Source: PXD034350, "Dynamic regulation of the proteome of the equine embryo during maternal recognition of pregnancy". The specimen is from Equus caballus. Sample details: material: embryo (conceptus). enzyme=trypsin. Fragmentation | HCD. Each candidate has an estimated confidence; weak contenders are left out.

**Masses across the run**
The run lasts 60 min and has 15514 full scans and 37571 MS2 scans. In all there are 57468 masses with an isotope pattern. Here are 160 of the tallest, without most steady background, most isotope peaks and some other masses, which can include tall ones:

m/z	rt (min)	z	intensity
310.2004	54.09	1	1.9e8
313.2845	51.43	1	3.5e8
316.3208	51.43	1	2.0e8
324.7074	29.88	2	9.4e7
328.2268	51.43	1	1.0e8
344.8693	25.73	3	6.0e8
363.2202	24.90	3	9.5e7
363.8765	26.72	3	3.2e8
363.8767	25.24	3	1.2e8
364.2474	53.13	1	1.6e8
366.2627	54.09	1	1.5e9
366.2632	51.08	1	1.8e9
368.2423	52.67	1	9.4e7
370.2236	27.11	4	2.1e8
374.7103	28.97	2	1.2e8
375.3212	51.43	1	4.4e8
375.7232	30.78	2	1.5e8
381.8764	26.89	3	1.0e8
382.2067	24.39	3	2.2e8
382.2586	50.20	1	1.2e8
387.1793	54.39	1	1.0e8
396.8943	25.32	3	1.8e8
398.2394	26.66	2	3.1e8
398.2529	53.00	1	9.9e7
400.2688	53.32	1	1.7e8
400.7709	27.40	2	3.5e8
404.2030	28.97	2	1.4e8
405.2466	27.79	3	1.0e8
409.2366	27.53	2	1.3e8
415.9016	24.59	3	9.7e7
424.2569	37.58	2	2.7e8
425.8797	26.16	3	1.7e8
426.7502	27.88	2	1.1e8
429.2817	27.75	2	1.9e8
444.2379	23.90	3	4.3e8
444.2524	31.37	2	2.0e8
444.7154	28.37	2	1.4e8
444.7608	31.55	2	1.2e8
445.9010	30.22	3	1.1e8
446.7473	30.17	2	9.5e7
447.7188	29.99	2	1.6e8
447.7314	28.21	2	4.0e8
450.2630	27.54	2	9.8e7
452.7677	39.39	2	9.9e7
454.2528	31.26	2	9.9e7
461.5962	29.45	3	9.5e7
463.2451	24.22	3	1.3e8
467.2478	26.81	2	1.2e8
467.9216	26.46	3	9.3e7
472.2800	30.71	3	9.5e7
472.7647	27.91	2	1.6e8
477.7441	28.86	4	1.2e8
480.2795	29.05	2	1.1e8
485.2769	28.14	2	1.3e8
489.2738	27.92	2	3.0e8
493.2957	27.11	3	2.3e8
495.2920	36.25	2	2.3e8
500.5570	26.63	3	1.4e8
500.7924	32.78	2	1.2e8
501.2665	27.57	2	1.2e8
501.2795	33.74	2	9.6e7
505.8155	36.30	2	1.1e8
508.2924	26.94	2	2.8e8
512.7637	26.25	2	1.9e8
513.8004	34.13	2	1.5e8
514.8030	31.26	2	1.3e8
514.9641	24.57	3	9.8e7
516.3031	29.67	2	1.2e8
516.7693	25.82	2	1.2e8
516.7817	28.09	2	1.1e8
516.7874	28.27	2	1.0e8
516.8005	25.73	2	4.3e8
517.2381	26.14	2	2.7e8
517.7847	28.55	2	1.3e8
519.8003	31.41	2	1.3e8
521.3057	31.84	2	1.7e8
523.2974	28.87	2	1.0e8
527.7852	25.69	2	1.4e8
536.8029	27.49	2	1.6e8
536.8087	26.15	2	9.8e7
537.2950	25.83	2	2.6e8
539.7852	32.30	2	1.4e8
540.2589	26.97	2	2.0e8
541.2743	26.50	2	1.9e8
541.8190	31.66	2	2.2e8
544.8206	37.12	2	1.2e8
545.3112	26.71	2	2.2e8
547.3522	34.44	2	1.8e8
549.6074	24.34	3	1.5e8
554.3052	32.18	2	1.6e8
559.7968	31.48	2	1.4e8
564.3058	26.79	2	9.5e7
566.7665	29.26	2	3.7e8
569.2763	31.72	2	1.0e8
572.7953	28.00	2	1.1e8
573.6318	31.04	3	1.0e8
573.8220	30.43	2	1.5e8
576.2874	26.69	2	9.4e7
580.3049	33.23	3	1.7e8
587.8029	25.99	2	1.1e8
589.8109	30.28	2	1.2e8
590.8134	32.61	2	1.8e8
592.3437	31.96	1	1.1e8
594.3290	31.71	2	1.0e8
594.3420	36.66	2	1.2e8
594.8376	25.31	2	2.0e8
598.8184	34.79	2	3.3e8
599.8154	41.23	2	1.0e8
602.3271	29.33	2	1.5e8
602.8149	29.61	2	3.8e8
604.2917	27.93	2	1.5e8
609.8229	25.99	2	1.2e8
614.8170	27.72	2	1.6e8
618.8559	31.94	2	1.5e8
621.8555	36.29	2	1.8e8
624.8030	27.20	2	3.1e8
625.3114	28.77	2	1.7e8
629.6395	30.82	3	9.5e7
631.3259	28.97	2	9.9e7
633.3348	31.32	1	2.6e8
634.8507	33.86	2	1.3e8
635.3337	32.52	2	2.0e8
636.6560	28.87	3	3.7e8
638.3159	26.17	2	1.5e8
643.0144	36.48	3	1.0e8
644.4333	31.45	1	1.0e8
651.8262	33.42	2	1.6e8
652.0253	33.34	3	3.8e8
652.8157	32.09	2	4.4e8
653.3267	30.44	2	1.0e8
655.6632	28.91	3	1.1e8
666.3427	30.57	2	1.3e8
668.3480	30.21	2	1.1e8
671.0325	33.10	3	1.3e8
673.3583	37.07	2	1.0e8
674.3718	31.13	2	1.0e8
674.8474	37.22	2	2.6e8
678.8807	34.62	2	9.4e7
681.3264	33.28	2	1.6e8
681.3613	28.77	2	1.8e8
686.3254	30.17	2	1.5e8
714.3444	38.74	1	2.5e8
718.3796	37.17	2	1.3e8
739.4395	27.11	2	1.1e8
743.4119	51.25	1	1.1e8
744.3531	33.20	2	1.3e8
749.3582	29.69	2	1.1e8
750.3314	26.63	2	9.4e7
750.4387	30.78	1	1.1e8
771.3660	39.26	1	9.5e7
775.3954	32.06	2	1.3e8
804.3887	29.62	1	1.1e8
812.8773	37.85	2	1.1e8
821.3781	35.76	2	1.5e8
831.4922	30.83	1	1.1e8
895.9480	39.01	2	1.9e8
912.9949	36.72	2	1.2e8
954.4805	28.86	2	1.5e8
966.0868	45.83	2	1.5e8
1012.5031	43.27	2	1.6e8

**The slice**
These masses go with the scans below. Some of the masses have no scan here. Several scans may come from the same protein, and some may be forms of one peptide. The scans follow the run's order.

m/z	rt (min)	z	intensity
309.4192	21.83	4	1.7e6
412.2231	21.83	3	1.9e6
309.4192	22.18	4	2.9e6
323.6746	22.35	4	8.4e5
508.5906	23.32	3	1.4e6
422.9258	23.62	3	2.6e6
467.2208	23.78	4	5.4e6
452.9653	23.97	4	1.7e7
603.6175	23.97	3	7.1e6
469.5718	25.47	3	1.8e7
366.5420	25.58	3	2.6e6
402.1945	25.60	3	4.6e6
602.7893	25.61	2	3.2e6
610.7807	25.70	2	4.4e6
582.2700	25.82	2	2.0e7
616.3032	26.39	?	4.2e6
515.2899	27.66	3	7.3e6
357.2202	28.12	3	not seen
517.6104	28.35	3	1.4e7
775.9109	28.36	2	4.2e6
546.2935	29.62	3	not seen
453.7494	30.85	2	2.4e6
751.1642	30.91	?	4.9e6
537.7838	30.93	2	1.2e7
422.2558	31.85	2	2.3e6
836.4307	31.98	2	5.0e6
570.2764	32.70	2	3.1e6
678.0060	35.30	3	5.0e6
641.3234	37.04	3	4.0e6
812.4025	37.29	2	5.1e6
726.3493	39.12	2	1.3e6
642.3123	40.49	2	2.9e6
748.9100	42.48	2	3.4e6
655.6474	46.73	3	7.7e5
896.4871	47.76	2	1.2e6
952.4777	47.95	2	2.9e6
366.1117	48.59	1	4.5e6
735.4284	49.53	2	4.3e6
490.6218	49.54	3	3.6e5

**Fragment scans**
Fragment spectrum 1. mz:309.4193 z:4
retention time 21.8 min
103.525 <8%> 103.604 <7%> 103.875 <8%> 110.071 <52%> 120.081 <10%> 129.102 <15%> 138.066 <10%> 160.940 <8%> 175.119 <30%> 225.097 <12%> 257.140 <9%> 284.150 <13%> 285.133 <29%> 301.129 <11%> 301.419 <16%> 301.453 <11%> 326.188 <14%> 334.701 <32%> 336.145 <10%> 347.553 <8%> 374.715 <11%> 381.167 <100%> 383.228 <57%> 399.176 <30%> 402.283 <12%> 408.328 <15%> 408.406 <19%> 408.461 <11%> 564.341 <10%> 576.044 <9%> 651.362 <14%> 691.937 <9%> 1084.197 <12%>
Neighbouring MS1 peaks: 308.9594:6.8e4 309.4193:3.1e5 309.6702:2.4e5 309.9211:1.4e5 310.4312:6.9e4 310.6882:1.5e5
Annotation:
b3-H2O+ 381.167
y6++ 383.228
imm H 110.071
y5++ 334.701
y1+ 175.119
b3+ 399.176
b2+ 285.133
y5-NH3+ 651.362
y5-NH3++ 326.188
internal SH 225.097
y6-NH3++ 374.715
y4-NH3+ 564.341
imm F 120.081
a2+ 257.140
Peptide candidates:
1) HFNAPSHIRR (0.90)

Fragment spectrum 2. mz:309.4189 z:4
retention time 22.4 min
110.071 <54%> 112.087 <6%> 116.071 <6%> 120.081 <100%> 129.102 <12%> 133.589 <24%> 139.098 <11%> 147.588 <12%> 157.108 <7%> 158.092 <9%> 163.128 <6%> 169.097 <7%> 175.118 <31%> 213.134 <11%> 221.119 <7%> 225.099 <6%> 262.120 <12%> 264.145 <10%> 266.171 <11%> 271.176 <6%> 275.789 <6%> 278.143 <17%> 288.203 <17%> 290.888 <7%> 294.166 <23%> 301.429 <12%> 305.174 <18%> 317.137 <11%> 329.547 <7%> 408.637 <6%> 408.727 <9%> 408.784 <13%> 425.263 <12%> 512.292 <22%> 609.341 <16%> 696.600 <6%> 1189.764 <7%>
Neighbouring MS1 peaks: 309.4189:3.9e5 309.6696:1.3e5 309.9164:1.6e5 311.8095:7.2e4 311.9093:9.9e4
Annotation:
imm F 120.081
imm H 110.071
y1+ 175.118
b2+ 294.166
y4+ 512.292
y5++ 305.174
b4++ 278.143
y2+ 288.203
y5+ 609.341
b2++ 147.588
y3+ 425.263
internal FN 262.120
y3++ 213.134
a2+ 266.171
y1-NH3+ 158.092
internal AP 169.097
y1-H2O+ 157.108
b3++ 221.119
imm R-NH3 112.087
internal SH 225.099
y2-NH3+ 271.176
Peptide candidates:
1) RHFNAPSHIR (0.99)

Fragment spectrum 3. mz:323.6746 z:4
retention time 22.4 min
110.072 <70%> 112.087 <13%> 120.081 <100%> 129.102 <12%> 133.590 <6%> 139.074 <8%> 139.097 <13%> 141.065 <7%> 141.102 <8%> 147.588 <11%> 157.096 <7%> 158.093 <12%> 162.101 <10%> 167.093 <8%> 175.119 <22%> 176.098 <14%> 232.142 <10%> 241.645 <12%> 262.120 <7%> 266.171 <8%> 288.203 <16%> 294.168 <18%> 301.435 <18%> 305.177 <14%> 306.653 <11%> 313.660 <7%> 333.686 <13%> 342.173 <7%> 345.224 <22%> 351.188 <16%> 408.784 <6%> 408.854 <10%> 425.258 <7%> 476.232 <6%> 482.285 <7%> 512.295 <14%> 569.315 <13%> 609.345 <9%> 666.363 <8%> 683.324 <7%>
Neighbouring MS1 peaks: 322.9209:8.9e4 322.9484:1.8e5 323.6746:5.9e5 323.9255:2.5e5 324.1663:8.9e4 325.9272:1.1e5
Annotation:
imm F 120.081
imm H 110.072
y1+ 175.119
y2+ 288.203
b2+ 351.188
y5++ 305.177
y4+ 512.295
b2++ 176.098
imm R-NH3 112.087
y1-NH3+ 158.093
b4++ 306.653
y5+ 609.345
b2-H2O++ 167.093
y3+ 425.258
b5++ 342.173
internal FN 262.120
Peptide candidates:
1) (+57.02)-RHFNAPSHIR (0.35)
2) RH(+57.02)FNAPSHIR (0.30)
3) RHFNAPSH(+57.02)IR (0.10)
The site of the modification is ambiguous.

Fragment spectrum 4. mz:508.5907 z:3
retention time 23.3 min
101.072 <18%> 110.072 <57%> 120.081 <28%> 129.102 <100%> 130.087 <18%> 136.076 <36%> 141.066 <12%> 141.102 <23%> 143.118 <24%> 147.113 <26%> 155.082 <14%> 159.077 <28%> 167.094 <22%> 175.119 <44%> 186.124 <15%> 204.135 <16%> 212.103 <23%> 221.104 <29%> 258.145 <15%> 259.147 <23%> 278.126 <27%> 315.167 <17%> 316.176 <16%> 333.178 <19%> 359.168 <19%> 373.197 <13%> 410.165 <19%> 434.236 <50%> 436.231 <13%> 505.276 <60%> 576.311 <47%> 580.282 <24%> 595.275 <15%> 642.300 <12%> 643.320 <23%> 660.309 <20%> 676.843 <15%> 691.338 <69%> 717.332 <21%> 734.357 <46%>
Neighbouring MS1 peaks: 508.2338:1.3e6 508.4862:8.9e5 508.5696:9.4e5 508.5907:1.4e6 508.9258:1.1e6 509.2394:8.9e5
Annotation:
y7+ 691.338
y5+ 505.276
imm H 110.072
y4+ 434.236
y6+ 576.311
b8+ 734.357
y1+ 175.119
internal AS 159.077
b6+ 580.282
internal GPG 212.103
b8-NH3+ 717.332
b7-NH3+ 660.309
b8-NH3++ 359.168
imm Q 101.072
internal GP 155.082
b4+ 436.231
internal AS-H2O 141.066
Peptide candidates:
1) VQHASGPGVDAASTAR (0.99)

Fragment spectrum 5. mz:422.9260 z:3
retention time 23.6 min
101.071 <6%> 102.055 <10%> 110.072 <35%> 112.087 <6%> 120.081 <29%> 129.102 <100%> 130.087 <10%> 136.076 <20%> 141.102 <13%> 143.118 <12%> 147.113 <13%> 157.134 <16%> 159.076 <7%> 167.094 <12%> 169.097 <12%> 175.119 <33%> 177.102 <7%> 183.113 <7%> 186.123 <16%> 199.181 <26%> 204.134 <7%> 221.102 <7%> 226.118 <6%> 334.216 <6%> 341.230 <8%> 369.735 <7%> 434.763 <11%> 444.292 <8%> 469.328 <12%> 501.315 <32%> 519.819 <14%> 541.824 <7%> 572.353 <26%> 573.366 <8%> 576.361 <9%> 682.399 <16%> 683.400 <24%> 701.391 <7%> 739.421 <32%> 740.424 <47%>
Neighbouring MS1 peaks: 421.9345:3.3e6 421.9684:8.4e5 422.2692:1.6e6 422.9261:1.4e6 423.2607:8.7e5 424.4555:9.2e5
Annotation:
y1+ 175.119
y5+ 501.315
y6+ 572.353
a2+ 157.134
b4+ 469.328
imm E 102.055
b3+ 341.230
y4+ 444.292
y7+ 701.391
y10++ 541.824
imm R-NH3 112.087
Peptide candidates:
1) ALRKPEAGGVIR (0.99)

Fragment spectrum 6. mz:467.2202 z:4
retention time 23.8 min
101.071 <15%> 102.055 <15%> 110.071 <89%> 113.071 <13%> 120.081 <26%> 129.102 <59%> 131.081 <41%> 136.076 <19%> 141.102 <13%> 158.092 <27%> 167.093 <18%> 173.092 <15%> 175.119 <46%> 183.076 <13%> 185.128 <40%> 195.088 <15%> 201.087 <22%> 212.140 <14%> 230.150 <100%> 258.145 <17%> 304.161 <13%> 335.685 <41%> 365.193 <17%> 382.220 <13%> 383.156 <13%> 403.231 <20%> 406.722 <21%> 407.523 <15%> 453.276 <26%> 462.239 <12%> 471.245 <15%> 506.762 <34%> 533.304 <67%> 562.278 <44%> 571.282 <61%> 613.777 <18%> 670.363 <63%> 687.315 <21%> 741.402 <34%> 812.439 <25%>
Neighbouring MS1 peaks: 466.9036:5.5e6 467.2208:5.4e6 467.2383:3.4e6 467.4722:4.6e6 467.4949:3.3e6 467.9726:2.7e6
Annotation:
imm H 110.071
y1+ 175.119
y1-NH3+ 158.092
imm F 120.081
y10++ 687.315
y3+ 403.231
y9++ 613.777
a2+ 167.093
b4+ 365.193
imm E 102.055
b10+++ 407.523
b2+ 195.088
imm Q 101.071
y2+ 304.161
Peptide candidates:
1) HGGLQFH(+57.02)RDDQDVER (0.25)
2) HGGLQFHRDDQD(+57.02)VER (0.15)
3) HGGLQFHRDD(+57.02)QDVER (0.15)
4) HGGLQFHRD(+57.02)DQDVER (0.15)
The site of the modification is ambiguous.

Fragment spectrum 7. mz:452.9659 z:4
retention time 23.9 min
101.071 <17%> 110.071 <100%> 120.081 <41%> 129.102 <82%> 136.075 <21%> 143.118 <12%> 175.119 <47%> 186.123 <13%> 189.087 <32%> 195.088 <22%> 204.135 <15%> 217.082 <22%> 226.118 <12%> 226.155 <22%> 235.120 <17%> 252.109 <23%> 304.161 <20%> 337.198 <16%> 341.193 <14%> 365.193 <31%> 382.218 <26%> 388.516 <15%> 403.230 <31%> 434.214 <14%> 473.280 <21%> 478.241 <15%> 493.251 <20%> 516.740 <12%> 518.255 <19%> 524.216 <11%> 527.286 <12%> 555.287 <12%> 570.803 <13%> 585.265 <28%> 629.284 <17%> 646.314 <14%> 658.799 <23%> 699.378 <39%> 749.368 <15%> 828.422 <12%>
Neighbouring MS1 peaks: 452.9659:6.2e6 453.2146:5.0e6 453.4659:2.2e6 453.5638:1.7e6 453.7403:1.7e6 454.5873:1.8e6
Annotation:
imm H 110.071
y1+ 175.119
imm F 120.081
b4+ 365.193
y3+ 403.230
y9++ 585.265
y10++ 658.799
b3+ 252.109
b2+ 195.088
b5+ 493.251
y2+ 304.161
y4+ 518.255
y5-NH3+ 629.284
imm Q 101.071
a4+ 337.198
b10+++ 388.516
y5+ 646.314
y8++ 516.740
Peptide candidates:
1) HGGLQFHRDDQDVER (0.99)

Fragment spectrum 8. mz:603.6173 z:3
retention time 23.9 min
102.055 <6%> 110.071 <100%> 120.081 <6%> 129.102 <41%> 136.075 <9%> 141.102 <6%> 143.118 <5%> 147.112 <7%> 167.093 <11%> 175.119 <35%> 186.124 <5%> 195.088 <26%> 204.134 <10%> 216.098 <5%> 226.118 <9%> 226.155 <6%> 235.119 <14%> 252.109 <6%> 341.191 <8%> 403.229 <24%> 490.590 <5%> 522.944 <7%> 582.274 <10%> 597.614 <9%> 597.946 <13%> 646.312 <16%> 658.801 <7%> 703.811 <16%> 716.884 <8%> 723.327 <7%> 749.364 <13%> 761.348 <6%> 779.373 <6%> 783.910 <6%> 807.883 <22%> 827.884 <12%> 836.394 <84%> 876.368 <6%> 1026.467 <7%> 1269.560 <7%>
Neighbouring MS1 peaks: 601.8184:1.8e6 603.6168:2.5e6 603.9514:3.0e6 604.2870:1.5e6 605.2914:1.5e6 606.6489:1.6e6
The same neutral mass as scan 7, at another charge and at about the same time. Shared peaks include scan 7's b2+, b3+, y1+, y3+, y5+ and y10++.
Annotation:
imm H 110.071
y14++ 836.394
y1+ 175.119
b2+ 195.088
y3+ 403.229
y13++ 807.883
y5+ 646.312
b12++ 703.811
p-NH3+++ 597.946
y14-NH3++ 827.884
a2+ 167.093
b10++ 582.274
p-H2O+++ 597.614
y10++ 658.801
y12++ 779.373
y6+ 761.348
imm E 102.055
imm F 120.081
y7+ 876.368
b3+ 252.109
Peptide candidates:
1) HGGLQFHRDDQDVER (0.99)

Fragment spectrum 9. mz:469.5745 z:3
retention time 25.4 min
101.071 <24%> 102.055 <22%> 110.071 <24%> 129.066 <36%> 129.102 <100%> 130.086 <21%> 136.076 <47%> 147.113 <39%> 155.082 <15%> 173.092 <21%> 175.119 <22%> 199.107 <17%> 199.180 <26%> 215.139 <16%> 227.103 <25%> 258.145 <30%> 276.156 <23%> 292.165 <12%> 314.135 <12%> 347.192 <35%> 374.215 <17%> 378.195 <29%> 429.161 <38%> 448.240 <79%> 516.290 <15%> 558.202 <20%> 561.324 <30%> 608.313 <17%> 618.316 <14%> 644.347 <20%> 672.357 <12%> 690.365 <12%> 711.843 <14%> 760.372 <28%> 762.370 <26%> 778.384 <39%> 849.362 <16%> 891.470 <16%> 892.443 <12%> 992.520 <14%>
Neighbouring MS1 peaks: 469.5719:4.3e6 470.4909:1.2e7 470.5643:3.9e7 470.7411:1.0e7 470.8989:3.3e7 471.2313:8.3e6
Annotation: none made
Peptide candidates: no confident match
Some peaks fit a peptide that may have been co-isolated: YKPESDELTAEK, 3+, precursor 470.56. Ions: y1+ 147.113, y2+ 276.156, b2+ 292.165, y3+ 347.192, y4+ 448.240, y5+ 561.324, y6+ 690.365, b7+ 849.362

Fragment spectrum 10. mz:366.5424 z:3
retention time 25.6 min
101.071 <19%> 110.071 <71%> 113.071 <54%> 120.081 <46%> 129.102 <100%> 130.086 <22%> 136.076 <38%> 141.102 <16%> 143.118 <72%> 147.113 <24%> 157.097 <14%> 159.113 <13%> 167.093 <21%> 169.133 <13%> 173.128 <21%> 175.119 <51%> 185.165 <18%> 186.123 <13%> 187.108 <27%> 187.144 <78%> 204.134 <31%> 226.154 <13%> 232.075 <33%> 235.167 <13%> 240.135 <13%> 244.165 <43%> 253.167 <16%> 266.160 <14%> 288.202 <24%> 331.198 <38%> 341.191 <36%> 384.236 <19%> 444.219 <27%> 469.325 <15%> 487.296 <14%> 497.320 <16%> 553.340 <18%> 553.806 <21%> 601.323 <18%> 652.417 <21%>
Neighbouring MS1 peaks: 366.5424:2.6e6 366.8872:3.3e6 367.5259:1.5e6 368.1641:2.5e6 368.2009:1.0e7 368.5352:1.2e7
Annotation: none made
Peptide candidates: not identified

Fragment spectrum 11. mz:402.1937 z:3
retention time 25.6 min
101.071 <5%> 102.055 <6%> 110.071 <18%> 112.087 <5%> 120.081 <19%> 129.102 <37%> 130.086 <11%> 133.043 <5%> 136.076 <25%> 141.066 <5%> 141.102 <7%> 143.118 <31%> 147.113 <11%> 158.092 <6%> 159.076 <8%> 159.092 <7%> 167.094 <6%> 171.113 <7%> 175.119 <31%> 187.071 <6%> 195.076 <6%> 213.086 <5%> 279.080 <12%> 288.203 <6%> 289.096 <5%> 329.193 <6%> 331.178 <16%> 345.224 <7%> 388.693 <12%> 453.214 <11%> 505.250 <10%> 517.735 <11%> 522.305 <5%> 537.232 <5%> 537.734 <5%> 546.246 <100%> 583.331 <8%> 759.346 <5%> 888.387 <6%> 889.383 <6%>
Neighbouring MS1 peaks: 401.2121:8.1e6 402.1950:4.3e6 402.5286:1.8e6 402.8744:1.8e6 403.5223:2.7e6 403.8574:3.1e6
Annotation:
y9++ 546.246
a2+ 143.118
y1+ 175.119
y5++ 331.178
y6++ 388.693
y7++ 453.214
y8++ 517.735
y4+ 505.250
internal GE-CO 159.076
imm W 159.092
b2+ 171.113
internal GE 187.071
imm E 102.055
y7-NH3+ iso1 889.383
y1-NH3+ 158.092
y7-NH3+ 888.387
y9-NH3++ 537.734
imm R-NH3 112.087
y6-NH3+ 759.346
Peptide candidates:
1) IGEEDRGSWR (0.99)

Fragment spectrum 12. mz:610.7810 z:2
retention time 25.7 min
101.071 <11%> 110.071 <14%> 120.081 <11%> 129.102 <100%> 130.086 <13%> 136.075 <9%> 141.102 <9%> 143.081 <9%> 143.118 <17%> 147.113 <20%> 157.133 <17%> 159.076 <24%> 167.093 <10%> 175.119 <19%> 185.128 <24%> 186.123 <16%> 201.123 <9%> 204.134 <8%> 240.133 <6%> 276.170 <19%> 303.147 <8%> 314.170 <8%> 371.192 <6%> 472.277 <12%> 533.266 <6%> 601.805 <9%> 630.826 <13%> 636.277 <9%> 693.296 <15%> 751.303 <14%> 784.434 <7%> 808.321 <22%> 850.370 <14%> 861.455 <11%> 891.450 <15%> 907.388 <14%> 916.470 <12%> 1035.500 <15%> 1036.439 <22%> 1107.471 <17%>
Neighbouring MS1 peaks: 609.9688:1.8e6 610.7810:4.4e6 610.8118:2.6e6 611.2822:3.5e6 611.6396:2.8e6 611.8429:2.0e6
Annotation:
b2+ 185.128
y8+ 1036.439
y6+ 808.321
y1+ 175.119
a2+ 157.133
y9+ 1107.471
y5+ 693.296
y7+ 907.388
b3+ 314.170
y4+ 533.266
Peptide candidates:
1) IAEVDC(+57.02)TAE(+57.02)R (0.65)

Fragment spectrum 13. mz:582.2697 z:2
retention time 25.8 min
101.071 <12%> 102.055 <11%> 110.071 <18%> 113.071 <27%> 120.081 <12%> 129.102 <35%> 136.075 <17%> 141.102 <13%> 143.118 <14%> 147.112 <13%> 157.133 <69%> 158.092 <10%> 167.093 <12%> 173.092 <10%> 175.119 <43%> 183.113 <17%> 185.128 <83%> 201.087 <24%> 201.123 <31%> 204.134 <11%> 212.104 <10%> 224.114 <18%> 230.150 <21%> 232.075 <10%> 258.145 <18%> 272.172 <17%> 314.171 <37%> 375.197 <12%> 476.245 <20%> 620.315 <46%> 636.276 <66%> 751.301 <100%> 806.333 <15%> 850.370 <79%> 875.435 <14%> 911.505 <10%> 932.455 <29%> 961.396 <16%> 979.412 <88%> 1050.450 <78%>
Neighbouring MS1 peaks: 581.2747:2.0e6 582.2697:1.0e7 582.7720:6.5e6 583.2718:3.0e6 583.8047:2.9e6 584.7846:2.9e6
Annotation:
y6+ 751.301
y8+ 979.412
b2+ 185.128
y7+ 850.370
y9+ 1050.450
a2+ 157.133
y5+ 636.276
y1+ 175.119
b3+ 314.171
internal AE 201.087
y4+ 476.245
y8-H2O+ 961.396
y3+ 375.197
imm E 102.055
internal TA 173.092
y1-NH3+ 158.092
Peptide candidates:
1) IAEVDC(+57.02)TAER (0.99)

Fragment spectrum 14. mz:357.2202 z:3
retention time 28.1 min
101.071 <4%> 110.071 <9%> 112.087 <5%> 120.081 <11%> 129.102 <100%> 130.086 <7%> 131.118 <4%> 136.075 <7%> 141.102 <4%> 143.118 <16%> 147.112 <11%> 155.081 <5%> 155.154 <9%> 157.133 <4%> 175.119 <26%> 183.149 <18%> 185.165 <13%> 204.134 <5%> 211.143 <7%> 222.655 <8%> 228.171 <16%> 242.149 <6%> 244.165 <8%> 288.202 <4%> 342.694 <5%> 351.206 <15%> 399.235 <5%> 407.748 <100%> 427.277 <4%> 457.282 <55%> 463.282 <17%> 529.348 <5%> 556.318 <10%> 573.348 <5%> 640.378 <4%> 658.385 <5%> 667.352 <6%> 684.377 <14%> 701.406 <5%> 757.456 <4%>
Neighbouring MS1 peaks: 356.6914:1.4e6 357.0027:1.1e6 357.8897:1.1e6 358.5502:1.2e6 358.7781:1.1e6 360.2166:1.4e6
Annotation:
a1+ 129.102
y6++ 407.748
y7++ 457.282
y1+ 175.119
a2+ 228.171
y5++ 351.206
y5-NH3+ 684.377
y4-NH3+ 556.318
y3++ 222.655
internal LQ 242.149
y5-NH3++ 342.694
y6-NH3++ 399.235
y5+ 701.406
y4+ 573.348
imm R-NH3 112.087
y3-NH3+ 427.277
imm Q 101.071
Peptide candidates:
1) (+57.02)-VVLQELRR (0.90)

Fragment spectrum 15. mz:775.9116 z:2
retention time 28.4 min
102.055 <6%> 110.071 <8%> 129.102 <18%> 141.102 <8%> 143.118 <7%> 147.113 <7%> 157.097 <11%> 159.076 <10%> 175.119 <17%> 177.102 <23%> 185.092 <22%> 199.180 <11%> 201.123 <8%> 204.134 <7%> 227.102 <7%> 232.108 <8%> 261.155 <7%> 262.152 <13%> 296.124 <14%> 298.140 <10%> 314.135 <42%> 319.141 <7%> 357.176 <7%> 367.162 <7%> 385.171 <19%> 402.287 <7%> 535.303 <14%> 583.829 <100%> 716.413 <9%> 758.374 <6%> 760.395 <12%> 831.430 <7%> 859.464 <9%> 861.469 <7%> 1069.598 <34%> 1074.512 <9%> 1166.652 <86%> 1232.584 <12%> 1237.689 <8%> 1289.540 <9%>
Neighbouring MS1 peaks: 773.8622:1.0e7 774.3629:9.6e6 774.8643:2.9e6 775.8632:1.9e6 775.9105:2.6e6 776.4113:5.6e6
Annotation:
y10++ 583.829
y10+ 1166.652
b3+ 314.135
y9+ 1069.598
b2+ 185.092
b4+ 385.171
y1+ 175.119
y9++ 535.303
b3-H2O+ 296.124
y6+ 760.395
a2+ 157.097
internal PEA 298.140
y7+ 859.464
y11+ 1237.689
internal PE 227.102
a4+ 357.176
b4-H2O+ 367.162
imm E 102.055
Peptide candidates:
1) SPEAPPLVNEDVKR (0.99)

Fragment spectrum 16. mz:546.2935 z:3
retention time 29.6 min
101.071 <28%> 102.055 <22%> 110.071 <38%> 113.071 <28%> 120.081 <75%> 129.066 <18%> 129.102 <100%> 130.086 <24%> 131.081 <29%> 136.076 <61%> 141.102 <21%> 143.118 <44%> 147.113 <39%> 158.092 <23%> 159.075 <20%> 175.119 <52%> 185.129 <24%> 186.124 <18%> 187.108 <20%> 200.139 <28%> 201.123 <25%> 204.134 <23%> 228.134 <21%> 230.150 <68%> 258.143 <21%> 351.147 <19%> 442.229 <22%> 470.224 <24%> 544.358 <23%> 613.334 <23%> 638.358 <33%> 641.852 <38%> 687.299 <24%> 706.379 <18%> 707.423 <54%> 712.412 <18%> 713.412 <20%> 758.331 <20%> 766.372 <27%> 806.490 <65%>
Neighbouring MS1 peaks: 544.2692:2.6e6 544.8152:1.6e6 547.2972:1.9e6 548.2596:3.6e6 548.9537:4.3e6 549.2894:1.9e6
Annotation: none made
Peptide candidates: not identified

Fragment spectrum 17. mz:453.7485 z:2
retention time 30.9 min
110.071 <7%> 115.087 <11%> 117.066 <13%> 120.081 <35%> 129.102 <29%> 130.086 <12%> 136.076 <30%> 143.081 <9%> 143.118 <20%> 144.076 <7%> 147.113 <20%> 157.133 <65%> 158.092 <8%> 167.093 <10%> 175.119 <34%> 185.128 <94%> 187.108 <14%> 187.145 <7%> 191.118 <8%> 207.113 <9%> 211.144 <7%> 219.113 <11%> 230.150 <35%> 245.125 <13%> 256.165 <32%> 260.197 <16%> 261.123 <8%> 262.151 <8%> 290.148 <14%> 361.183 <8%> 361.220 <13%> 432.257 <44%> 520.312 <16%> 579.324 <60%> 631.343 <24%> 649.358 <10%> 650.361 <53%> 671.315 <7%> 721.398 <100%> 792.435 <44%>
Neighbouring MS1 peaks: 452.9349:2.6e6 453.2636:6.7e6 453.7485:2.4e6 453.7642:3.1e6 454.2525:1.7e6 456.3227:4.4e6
Annotation:
a2+ 230.150
imm Y 136.076
y1-H2O+ 129.102
y5-H2O+ 631.343
y1+ 147.113
y4+ 520.312
y2+ 260.197
a1+ 117.066
y1-NH3+ 130.086
y5+ 649.358
Peptide candidates:
1) (+57.02)-SIEPYLK (0.75)

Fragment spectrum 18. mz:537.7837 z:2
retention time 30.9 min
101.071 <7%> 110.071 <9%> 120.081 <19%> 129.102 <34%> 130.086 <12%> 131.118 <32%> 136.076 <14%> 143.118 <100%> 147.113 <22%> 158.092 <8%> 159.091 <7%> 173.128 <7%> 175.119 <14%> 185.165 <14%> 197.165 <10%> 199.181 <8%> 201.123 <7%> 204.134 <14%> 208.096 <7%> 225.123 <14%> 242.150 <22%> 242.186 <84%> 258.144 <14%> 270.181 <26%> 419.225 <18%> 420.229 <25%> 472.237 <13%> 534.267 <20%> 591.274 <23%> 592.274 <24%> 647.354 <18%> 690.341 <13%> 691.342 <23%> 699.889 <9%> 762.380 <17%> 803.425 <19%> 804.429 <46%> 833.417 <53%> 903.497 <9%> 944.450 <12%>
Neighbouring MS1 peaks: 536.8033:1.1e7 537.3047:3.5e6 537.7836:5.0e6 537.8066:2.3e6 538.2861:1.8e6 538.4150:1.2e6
Annotation:
y2-H2O+ 242.186
y7+ 833.417
y1-H2O+ 129.102
y3+ 420.229
y1+ 147.113
b2+ 242.150
y4+ 534.267
y5+ 647.354
y6+ 762.380
b2-NH3+ 225.123
y8-H2O++ 472.237
y8-NH3+ 944.450
y1-NH3+ 130.086
imm Q 101.071
Peptide candidates:
1) LQADLNC(+57.02)IK (0.50)
2) LQADLNC(+57.02)LK (0.50)
The sequence fits with Ile and with Leu.

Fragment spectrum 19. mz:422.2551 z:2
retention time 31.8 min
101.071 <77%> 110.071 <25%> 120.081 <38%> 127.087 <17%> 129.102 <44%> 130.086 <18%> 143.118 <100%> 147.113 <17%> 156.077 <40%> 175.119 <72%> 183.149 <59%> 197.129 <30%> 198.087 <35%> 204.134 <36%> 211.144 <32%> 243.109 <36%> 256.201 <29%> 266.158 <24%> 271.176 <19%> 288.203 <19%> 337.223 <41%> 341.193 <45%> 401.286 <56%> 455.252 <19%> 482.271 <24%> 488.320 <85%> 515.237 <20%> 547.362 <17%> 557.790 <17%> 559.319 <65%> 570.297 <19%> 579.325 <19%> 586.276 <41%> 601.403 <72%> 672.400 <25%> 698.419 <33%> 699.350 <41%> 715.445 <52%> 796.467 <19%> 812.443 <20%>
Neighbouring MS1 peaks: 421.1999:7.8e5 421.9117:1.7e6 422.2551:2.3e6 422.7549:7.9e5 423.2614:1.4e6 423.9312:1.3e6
Annotation:
y4+ 488.320
a1+ 101.071
y5+ 601.403
y1+ 175.119
y3+ 401.286
y6+ 715.445
b2+ 243.109
y6-NH3+ 698.419
y2+ 288.203
y2-NH3+ 271.176
Peptide candidates:
1) (+57.02)-ANLSLLR (0.90)

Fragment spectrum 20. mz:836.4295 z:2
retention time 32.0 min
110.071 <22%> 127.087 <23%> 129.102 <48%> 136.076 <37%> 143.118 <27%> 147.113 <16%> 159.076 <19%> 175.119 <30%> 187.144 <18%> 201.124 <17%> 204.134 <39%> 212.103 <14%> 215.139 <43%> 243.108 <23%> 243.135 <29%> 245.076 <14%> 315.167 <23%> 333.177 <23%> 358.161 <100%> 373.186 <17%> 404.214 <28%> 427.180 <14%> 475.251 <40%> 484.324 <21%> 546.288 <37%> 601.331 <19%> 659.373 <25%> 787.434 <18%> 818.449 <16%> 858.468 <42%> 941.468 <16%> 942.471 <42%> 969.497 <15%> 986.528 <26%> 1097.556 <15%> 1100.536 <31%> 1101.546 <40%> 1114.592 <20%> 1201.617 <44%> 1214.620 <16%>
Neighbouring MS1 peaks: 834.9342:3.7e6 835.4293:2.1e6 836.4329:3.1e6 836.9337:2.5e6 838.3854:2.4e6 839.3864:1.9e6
Annotation:
b3+ 358.161
y1-H2O+ 129.102
y11+ 1201.617
a2+ 215.139
y8+ 858.468
y4+ 475.251
y5+ 546.288
b2+ 243.135
y3+ 404.214
y9+ 986.528
y6+ 659.373
y2-H2O+ 315.167
y2+ 333.177
y10+ 1114.592
y7+ 787.434
internal LS 201.124
y1+ 147.113
y9-NH3+ 969.497
y10-NH3+ 1097.556
internal ED 245.076
Peptide candidates:
1) IEDLSQQAQLAAAE(+57.02)K (0.75)

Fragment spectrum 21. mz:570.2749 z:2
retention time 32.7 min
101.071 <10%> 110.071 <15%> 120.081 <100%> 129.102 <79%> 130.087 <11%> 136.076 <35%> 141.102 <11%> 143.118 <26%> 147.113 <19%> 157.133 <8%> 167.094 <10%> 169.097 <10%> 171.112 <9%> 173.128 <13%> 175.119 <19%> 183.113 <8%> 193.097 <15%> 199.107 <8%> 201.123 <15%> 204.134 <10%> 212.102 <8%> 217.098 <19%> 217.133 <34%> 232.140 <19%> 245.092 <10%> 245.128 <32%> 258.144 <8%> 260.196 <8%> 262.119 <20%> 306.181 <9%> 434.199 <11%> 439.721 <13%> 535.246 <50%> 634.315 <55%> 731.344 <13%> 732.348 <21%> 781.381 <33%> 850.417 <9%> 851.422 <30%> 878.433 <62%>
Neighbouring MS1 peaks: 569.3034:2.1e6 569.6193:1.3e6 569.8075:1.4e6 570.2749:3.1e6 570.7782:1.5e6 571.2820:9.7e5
Annotation:
imm F 120.081
y7+ 878.433
y5+ 634.315
y4+ 535.246
internal PF-CO 217.133
y6+ 781.381
internal PF 245.128
b2+ 262.119
y1+ 175.119
internal VT 201.123
internal VT-CO 173.128
y7++ 439.721
y3+ 434.199
b2-NH3+ 245.092
internal VT-H2O 183.113
internal NP 212.102
Peptide candidates:
1) FNPFVTSD(+57.02)R (0.70)

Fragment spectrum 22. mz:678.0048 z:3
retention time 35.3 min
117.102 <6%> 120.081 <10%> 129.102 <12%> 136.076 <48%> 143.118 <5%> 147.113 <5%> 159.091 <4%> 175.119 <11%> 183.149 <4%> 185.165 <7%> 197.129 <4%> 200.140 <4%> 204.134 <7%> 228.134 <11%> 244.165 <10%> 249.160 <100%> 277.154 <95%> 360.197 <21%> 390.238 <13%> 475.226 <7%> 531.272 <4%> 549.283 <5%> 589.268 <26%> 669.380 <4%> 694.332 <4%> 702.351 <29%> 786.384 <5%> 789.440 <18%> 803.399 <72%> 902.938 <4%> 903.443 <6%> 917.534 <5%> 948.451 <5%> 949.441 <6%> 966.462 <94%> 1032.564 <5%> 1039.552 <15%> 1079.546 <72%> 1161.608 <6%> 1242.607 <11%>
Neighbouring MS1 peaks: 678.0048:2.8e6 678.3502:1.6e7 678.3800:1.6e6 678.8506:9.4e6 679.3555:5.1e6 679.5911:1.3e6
Annotation:
y6+ 789.440
y1+ 175.119
b2+ 228.134
imm F 120.081
y15++ iso1 903.443
y9+ 1161.608
y7+ 917.534
y8+ 1032.564
y15++ 902.938
imm W 159.091
a2+ 200.140
Peptide candidates:
1) VQAC(+57.02)NNALEDKPAFLWR (0.90)
Another precursor seems to contribute: IYLYTLNDNAR, 2+, precursor 678.35. Ions: b2+ 277.154, y3+ 360.197, b3+ 390.238, y4+ 475.226, y5+ 589.268, y6+ 702.351, y7+ 803.399, y8+ 966.462, y9+ 1079.546, y10+ 1242.607

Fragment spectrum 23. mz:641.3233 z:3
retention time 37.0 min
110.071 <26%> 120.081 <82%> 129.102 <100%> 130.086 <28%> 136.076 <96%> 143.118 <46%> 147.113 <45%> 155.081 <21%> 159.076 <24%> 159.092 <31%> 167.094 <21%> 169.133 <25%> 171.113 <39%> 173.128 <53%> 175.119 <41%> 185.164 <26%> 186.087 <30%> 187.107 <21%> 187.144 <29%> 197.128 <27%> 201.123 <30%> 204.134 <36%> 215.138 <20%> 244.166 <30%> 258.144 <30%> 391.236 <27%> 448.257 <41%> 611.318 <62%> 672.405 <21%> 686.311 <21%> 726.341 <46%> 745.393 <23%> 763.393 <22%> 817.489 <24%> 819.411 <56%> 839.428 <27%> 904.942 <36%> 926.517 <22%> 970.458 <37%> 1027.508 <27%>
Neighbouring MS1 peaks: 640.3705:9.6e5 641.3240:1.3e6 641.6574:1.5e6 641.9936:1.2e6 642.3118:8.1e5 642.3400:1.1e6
Annotation:
y1-H2O+ 129.102
imm Y 136.076
imm F 120.081
y5+ 611.318
y14++ 819.411
a2+ 143.118
y6+ 726.341
y1+ 147.113
y4+ 448.257
b2+ 171.113
b9+ 970.458
y16++ 904.942
y1-NH3+ 130.086
y7+ 839.428
y3+ 391.236
internal GP 155.081
internal PTRSED 686.311
Peptide candidates:
1) LGNPTRSEDLLDYGPFK (0.99)

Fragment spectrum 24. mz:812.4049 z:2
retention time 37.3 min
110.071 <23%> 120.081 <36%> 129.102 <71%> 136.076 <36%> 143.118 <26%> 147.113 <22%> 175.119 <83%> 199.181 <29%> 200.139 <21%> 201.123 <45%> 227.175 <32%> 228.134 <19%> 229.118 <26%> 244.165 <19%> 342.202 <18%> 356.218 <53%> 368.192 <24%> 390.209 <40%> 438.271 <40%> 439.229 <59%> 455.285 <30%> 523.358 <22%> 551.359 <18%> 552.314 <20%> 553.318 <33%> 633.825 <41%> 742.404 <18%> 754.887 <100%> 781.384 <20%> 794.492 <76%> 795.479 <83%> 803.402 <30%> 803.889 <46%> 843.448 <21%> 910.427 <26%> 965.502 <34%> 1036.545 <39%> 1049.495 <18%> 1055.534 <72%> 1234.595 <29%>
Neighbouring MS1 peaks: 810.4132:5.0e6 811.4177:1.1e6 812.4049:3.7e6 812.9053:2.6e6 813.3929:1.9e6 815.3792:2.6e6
Annotation:
y12++ 754.887
y1+ 175.119
p-NH3++ 803.889
a2+ 201.123
y10++ 633.825
y3+ 390.209
imm Y 136.076
p-H2O++ 803.402
b10+ 1234.595
b2+ 229.118
y7+ 910.427
y6+ 781.384
y8-NH3+ 1049.495
Peptide candidates:
1) DLESLREYVESQR (0.99)

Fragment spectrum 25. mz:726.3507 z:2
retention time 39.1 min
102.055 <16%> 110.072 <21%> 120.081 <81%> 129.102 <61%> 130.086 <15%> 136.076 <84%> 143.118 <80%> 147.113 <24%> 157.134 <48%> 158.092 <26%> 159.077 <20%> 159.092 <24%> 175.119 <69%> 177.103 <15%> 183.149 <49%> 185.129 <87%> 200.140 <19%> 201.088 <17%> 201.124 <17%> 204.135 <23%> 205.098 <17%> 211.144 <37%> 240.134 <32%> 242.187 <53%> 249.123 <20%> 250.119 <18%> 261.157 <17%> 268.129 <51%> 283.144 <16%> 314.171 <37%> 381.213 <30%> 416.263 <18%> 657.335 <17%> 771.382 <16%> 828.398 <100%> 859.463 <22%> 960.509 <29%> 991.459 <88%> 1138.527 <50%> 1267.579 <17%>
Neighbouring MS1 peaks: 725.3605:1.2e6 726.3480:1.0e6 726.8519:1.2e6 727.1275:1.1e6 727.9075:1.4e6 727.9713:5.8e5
Annotation:
y7+ 828.398
y8+ 991.459
b2+ 185.129
imm Y 136.076
imm F 120.081
y1+ 175.119
y9+ 1138.527
a2+ 157.134
b3+ 314.171
y1-NH3+ 158.092
internal TF 249.123
y10+ 1267.579
internal AE 201.088
y5+ 657.335
y6+ 771.382
imm E 102.055
Peptide candidates:
1) LAEFYGNSTFFR (0.99)

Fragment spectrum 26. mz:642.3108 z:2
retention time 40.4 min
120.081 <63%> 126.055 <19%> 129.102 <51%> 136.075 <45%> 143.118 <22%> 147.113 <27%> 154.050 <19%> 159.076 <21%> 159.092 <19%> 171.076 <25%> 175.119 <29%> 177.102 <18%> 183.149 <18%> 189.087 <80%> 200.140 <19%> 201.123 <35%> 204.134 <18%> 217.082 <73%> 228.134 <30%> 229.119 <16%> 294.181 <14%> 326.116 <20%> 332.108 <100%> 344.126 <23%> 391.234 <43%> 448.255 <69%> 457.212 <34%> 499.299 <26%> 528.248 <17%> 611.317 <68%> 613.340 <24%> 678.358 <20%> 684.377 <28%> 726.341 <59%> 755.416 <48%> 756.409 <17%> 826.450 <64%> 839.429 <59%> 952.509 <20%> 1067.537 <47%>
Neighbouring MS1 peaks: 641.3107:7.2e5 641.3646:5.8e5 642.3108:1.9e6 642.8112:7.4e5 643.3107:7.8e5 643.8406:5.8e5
Compared with scan 23, this peptide measures about 638.34 Da lighter. Shared peaks include that scan's y1+, y3+, y4+, y5+, y6+ and y7+. Moved by the same mass: that scan's b9+ to 332.108 (b3+ here).
Annotation:
b3+ 332.108
a2+ 189.087
b2+ 217.082
y4+ 448.255
y5+ 611.317
imm F 120.081
y6+ 726.341
y7+ 839.429
y1-H2O+ 129.102
y9+ 1067.537
imm Y 136.075
y3+ 391.234
internal DL-CO 201.123
y1+ 147.113
y8+ 952.509
internal DL 229.119
y2+ 294.181
Peptide candidates:
1) SEDLLDYGPFK (0.99)

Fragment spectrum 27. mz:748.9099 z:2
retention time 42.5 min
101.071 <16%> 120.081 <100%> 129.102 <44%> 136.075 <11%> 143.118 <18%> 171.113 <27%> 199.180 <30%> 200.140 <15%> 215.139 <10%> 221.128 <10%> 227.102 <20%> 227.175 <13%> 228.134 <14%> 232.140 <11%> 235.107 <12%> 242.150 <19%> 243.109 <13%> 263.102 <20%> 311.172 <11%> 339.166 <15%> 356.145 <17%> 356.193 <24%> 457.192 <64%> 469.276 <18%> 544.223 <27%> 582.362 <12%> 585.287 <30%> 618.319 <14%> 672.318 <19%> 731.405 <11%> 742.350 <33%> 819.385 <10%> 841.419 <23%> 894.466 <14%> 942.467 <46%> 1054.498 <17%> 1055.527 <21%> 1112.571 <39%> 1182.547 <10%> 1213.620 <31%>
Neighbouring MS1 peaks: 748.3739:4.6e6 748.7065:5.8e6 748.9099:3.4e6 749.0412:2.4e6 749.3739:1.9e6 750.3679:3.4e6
Annotation:
imm F 120.081
y7+ 942.467
y9+ 1112.571
y5+ 742.350
y10+ 1213.620
b2+ 171.113
y6+ 841.419
a2+ 143.118
imm Y 136.075
Peptide candidates:
1) VALTGLTVAE(+57.02)YFR (0.35)

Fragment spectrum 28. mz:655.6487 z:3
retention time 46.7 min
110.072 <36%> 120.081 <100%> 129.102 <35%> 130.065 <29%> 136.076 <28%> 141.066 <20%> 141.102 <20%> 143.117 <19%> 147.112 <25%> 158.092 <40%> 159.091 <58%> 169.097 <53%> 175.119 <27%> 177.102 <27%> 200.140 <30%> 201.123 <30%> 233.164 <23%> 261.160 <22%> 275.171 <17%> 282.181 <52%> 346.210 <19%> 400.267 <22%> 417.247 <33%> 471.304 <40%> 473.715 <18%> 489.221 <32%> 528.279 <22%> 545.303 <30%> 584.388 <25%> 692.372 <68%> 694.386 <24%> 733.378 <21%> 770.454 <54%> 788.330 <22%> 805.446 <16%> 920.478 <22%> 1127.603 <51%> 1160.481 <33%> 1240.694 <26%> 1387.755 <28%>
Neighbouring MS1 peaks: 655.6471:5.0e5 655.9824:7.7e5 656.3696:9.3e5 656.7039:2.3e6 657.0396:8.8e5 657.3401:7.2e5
Annotation:
imm F 120.081
y7+ 692.372
imm W 159.091
imm H 110.072
y1-H2O+ 129.102
y5+ 417.247
b9+ 1160.481
b3+ 489.221
y2-NH3+ 201.123
y2-H2O+ 200.140
y6+ 545.303
y1+ 147.112
internal LF-CO 233.164
b6+ 788.330
y9+ 920.478
internal LF 261.160
y6-NH3+ 528.279
y4+ 346.210
y3+ 275.171
y8+ 805.446
Peptide candidates:
1) FFH(+57.02)PDSWADLFQAAGAK (0.35)
2) (+57.02)-FFHPDSWADLFQAAGAK (0.35)
The site of the modification is ambiguous.

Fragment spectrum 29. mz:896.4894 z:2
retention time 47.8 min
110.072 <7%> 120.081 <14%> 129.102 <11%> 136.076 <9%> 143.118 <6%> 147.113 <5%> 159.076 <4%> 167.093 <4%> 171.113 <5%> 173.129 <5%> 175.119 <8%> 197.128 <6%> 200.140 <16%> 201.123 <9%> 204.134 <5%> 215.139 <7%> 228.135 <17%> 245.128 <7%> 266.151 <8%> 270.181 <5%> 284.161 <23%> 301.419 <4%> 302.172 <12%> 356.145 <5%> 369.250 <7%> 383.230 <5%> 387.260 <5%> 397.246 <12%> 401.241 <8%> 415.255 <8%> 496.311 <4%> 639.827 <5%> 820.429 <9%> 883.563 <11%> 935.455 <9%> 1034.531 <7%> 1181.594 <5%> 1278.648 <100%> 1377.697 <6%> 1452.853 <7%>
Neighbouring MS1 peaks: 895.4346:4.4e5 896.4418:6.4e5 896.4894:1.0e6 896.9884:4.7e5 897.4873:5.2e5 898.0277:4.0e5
Annotation:
y10+ 1278.648
b3-H2O+ 284.161
imm F 120.081
b3+ 302.172
b4-H2O+ 397.246
y6+ 820.429
internal SL 201.123
y7+ 935.455
y1+ 175.119
internal TSLV 401.241
b4+ 415.255
y8+ 1034.531
internal PF 245.128
b2+ 215.139
b2-H2O+ 197.128
a4+ 387.260
internal SL-CO 173.129
y9+ 1181.594
y10++ 639.827
b5-H2O+ 496.311
Peptide candidates:
1) LTSLVPFVDAFQLE(+57.02)R (0.65)

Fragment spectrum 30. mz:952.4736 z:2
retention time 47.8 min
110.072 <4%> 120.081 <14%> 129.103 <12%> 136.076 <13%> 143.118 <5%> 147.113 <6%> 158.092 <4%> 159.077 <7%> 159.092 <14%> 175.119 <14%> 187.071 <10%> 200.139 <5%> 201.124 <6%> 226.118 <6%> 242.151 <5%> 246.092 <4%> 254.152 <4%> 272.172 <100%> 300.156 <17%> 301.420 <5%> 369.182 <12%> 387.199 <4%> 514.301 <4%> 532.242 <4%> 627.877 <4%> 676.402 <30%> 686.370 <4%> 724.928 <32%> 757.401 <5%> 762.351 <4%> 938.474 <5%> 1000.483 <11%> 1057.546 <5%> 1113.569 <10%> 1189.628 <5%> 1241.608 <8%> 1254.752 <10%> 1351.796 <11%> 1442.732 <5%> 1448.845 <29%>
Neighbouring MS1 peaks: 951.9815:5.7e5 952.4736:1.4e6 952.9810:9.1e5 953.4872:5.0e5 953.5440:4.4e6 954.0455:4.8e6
Annotation:
y2+ 272.172
b3+ 300.156
y1+ 175.119
imm W 159.092
imm Y 136.076
y8+ 1000.483
y9+ 1113.569
b2+ 187.071
a2+ 159.077
internal SL 201.124
y6+ 757.401
internal LQ 242.151
y3+ 387.199
b5-H2O+ 532.242
y1-NH3+ 158.092
Peptide candidates:
1) DALYSLQLDQAWLDPR (0.90)

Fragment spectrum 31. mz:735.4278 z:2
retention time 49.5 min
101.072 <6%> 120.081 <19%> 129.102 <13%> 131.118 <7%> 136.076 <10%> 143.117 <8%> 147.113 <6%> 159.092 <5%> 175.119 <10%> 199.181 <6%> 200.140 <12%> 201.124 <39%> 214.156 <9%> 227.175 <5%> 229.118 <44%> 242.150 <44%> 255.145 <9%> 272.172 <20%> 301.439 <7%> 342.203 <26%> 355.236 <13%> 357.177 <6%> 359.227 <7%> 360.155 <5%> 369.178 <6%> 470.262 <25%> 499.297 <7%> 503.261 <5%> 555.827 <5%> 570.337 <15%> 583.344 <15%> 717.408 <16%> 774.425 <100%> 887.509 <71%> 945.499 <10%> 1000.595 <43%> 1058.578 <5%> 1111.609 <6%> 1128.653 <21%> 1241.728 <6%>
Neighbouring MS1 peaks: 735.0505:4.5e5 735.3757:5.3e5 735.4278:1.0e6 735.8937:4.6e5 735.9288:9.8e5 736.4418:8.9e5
Annotation:
y7+ 774.425
y8+ 887.509
b2+ 229.118
internal LQ 242.150
y9+ 1000.595
a2+ 201.124
b3+ 342.203
b4+ 470.262
y10+ 1128.653
y2+ 272.172
imm F 120.081
y6+ 717.408
b5+ 583.344
y5+ 570.337
internal ILQ 355.236
y1+ 175.119
y2-NH3+ 255.145
internal LQ-CO 214.156
y4+ 499.297
internal IL-CO 199.181
y11+ 1241.728
imm Q 101.072
internal IL 227.175
Peptide candidates:
1) DILQLIGFANLPR (0.99)

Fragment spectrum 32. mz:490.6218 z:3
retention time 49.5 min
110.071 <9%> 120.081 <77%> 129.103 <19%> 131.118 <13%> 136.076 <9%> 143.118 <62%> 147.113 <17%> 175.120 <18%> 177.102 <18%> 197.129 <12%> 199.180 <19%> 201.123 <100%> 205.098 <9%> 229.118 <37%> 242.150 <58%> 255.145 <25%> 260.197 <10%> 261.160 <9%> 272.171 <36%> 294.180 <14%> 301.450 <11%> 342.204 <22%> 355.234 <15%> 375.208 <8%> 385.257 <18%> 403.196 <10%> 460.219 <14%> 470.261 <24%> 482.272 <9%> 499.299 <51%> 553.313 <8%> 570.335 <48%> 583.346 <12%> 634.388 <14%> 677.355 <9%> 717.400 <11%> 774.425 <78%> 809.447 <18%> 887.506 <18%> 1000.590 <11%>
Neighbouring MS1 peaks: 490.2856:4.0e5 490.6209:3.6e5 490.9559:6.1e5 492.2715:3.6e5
The same neutral mass as scan 31, in a different charge state and at about the same time. The peaks in common include that scan's y1+, y2+, y4+, y5+, y6+, y7+, y8+ and y9+.
Annotation:
a2+ 201.123
y7+ 774.425
imm F 120.081
internal LQ 242.150
y4+ 499.299
y5+ 570.335
b2+ 229.118
y2+ 272.171
y2-NH3+ 255.145
b4+ 470.261
b3+ 342.204
y3+ 385.257
internal GF-CO 177.102
y1+ 175.120
y8+ 887.506
internal ILQ 355.234
b5+ 583.346
y6+ 717.400
y9+ 1000.590
internal GF 205.098
y4-NH3+ 482.272
y5-NH3+ 553.313
Peptide candidates:
1) DILQLIGFANLPR (0.99)

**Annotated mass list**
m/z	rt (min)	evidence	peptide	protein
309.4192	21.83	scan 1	HFNAPSHIRR	RPL26
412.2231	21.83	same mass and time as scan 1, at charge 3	HFNAPSHIRR	RPL26
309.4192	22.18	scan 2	RHFNAPSHIR	RPL26
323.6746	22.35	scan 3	(+57.02)-RHFNAPSHIR (only a guess)	RPL26, if the peptide is right
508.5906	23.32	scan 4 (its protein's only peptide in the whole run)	VQHASGPGVDAASTAR	LAGE3 (rests on one peptide)
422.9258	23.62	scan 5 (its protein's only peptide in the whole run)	ALRKPEAGGVIR	MRPL11 (rests on one peptide)
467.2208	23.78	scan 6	HGGLQFH(+57.02)RDDQDVER (only a guess)	PTGES, if the peptide is right
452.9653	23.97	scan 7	HGGLQFHRDDQDVER	PTGES
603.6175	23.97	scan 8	HGGLQFHRDDQDVER	PTGES
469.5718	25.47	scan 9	unlabelled	-
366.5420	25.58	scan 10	unlabelled	-
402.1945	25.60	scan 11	IGEEDRGSWR	EIF3A
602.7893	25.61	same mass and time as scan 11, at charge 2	IGEEDRGSWR	EIF3A
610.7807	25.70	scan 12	IAEVDC(+57.02)TAE(+57.02)R (uncertain)	TXNDC5, if the peptide is right
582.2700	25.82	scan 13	IAEVDC(+57.02)TAER	TXNDC5
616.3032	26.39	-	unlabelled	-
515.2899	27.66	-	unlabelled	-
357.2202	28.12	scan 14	(+57.02)-VVLQELRR	UBE2V1
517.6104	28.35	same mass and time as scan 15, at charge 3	SPEAPPLVNEDVKR	RPN1
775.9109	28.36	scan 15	SPEAPPLVNEDVKR	RPN1
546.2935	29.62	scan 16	unlabelled	-
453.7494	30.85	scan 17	(+57.02)-SIEPYLK (uncertain)	SDHB, if the peptide is right
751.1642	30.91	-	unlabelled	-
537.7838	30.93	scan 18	LQADLNC(+57.02)IK (I or L uncertain)	N-acetyllactosaminide beta-1,6-N-acetylglucosaminyl-transferase (A0A9L0R1I6)
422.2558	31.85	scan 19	(+57.02)-ANLSLLR	SFPQ
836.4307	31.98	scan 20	IEDLSQQAQLAAAE(+57.02)K (uncertain)	NAC-A/B domain-containing protein (F7DRP9), if the peptide is right
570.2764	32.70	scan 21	FNPFVTSD(+57.02)R (uncertain)	RPL26, if the peptide is right
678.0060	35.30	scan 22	VQAC(+57.02)NNALEDKPAFLWR	N-acetyllactosaminide beta-1,6-N-acetylglucosaminyl-transferase (A0A9L0R1I6)
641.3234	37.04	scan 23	LGNPTRSEDLLDYGPFK	RPN1
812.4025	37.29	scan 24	DLESLREYVESQR	TXNDC5
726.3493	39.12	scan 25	LAEFYGNSTFFR	ABCG2
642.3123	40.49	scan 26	SEDLLDYGPFK	RPN1
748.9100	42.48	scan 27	VALTGLTVAE(+57.02)YFR (only a guess)	ATP5F1B, if the peptide is right
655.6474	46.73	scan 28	FFH(+57.02)PDSWADLFQAAGAK (only a guess)	FUCA1, if the peptide is right
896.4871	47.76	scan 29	LTSLVPFVDAFQLE(+57.02)R (uncertain)	EIF3A, if the peptide is right
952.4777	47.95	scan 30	DALYSLQLDQAWLDPR	SEMA3G
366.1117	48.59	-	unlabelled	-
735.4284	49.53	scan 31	DILQLIGFANLPR	SEMA3G
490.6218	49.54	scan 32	DILQLIGFANLPR	SEMA3G

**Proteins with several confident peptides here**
- Scans 1 and 2: 2 peptides of Ribosomal protein L26 (RPL26, A0A9L0TE82). These scans cover residues 89-99 of its 217 residues. Scans 3 and 21 may belong here too.
- Scans 13 and 24: 2 peptides of Thioredoxin domain-containing protein 5 (TXNDC5, F7CZH3). These scans cover residues 282-294 and 382-391 of its 438 residues. Scan 12 may belong here too.
- Scans 15, 23 and 26: 3 peptides of Dolichyl-diphosphooligosaccharide--protein glycosyltransferase subunit 1 (RPN1, A0A3Q2HGV6). These scans cover residues 27-40 and 190-206 of its 625 residues.
- Scans 18 and 22: 2 peptides of N-acetyllactosaminide beta-1,6-N-acetylglucosaminyl-transferase (LOC100063291, A0A9L0R1I6). These scans cover residues 166-174 and 374-390 of its 699 residues.
- Scans 30, 31 and 32: 2 peptides of Semaphorin 3G (SEMA3G, A0A9L0TEJ5). These scans cover residues 74-89 and 707-719 of its 770 residues.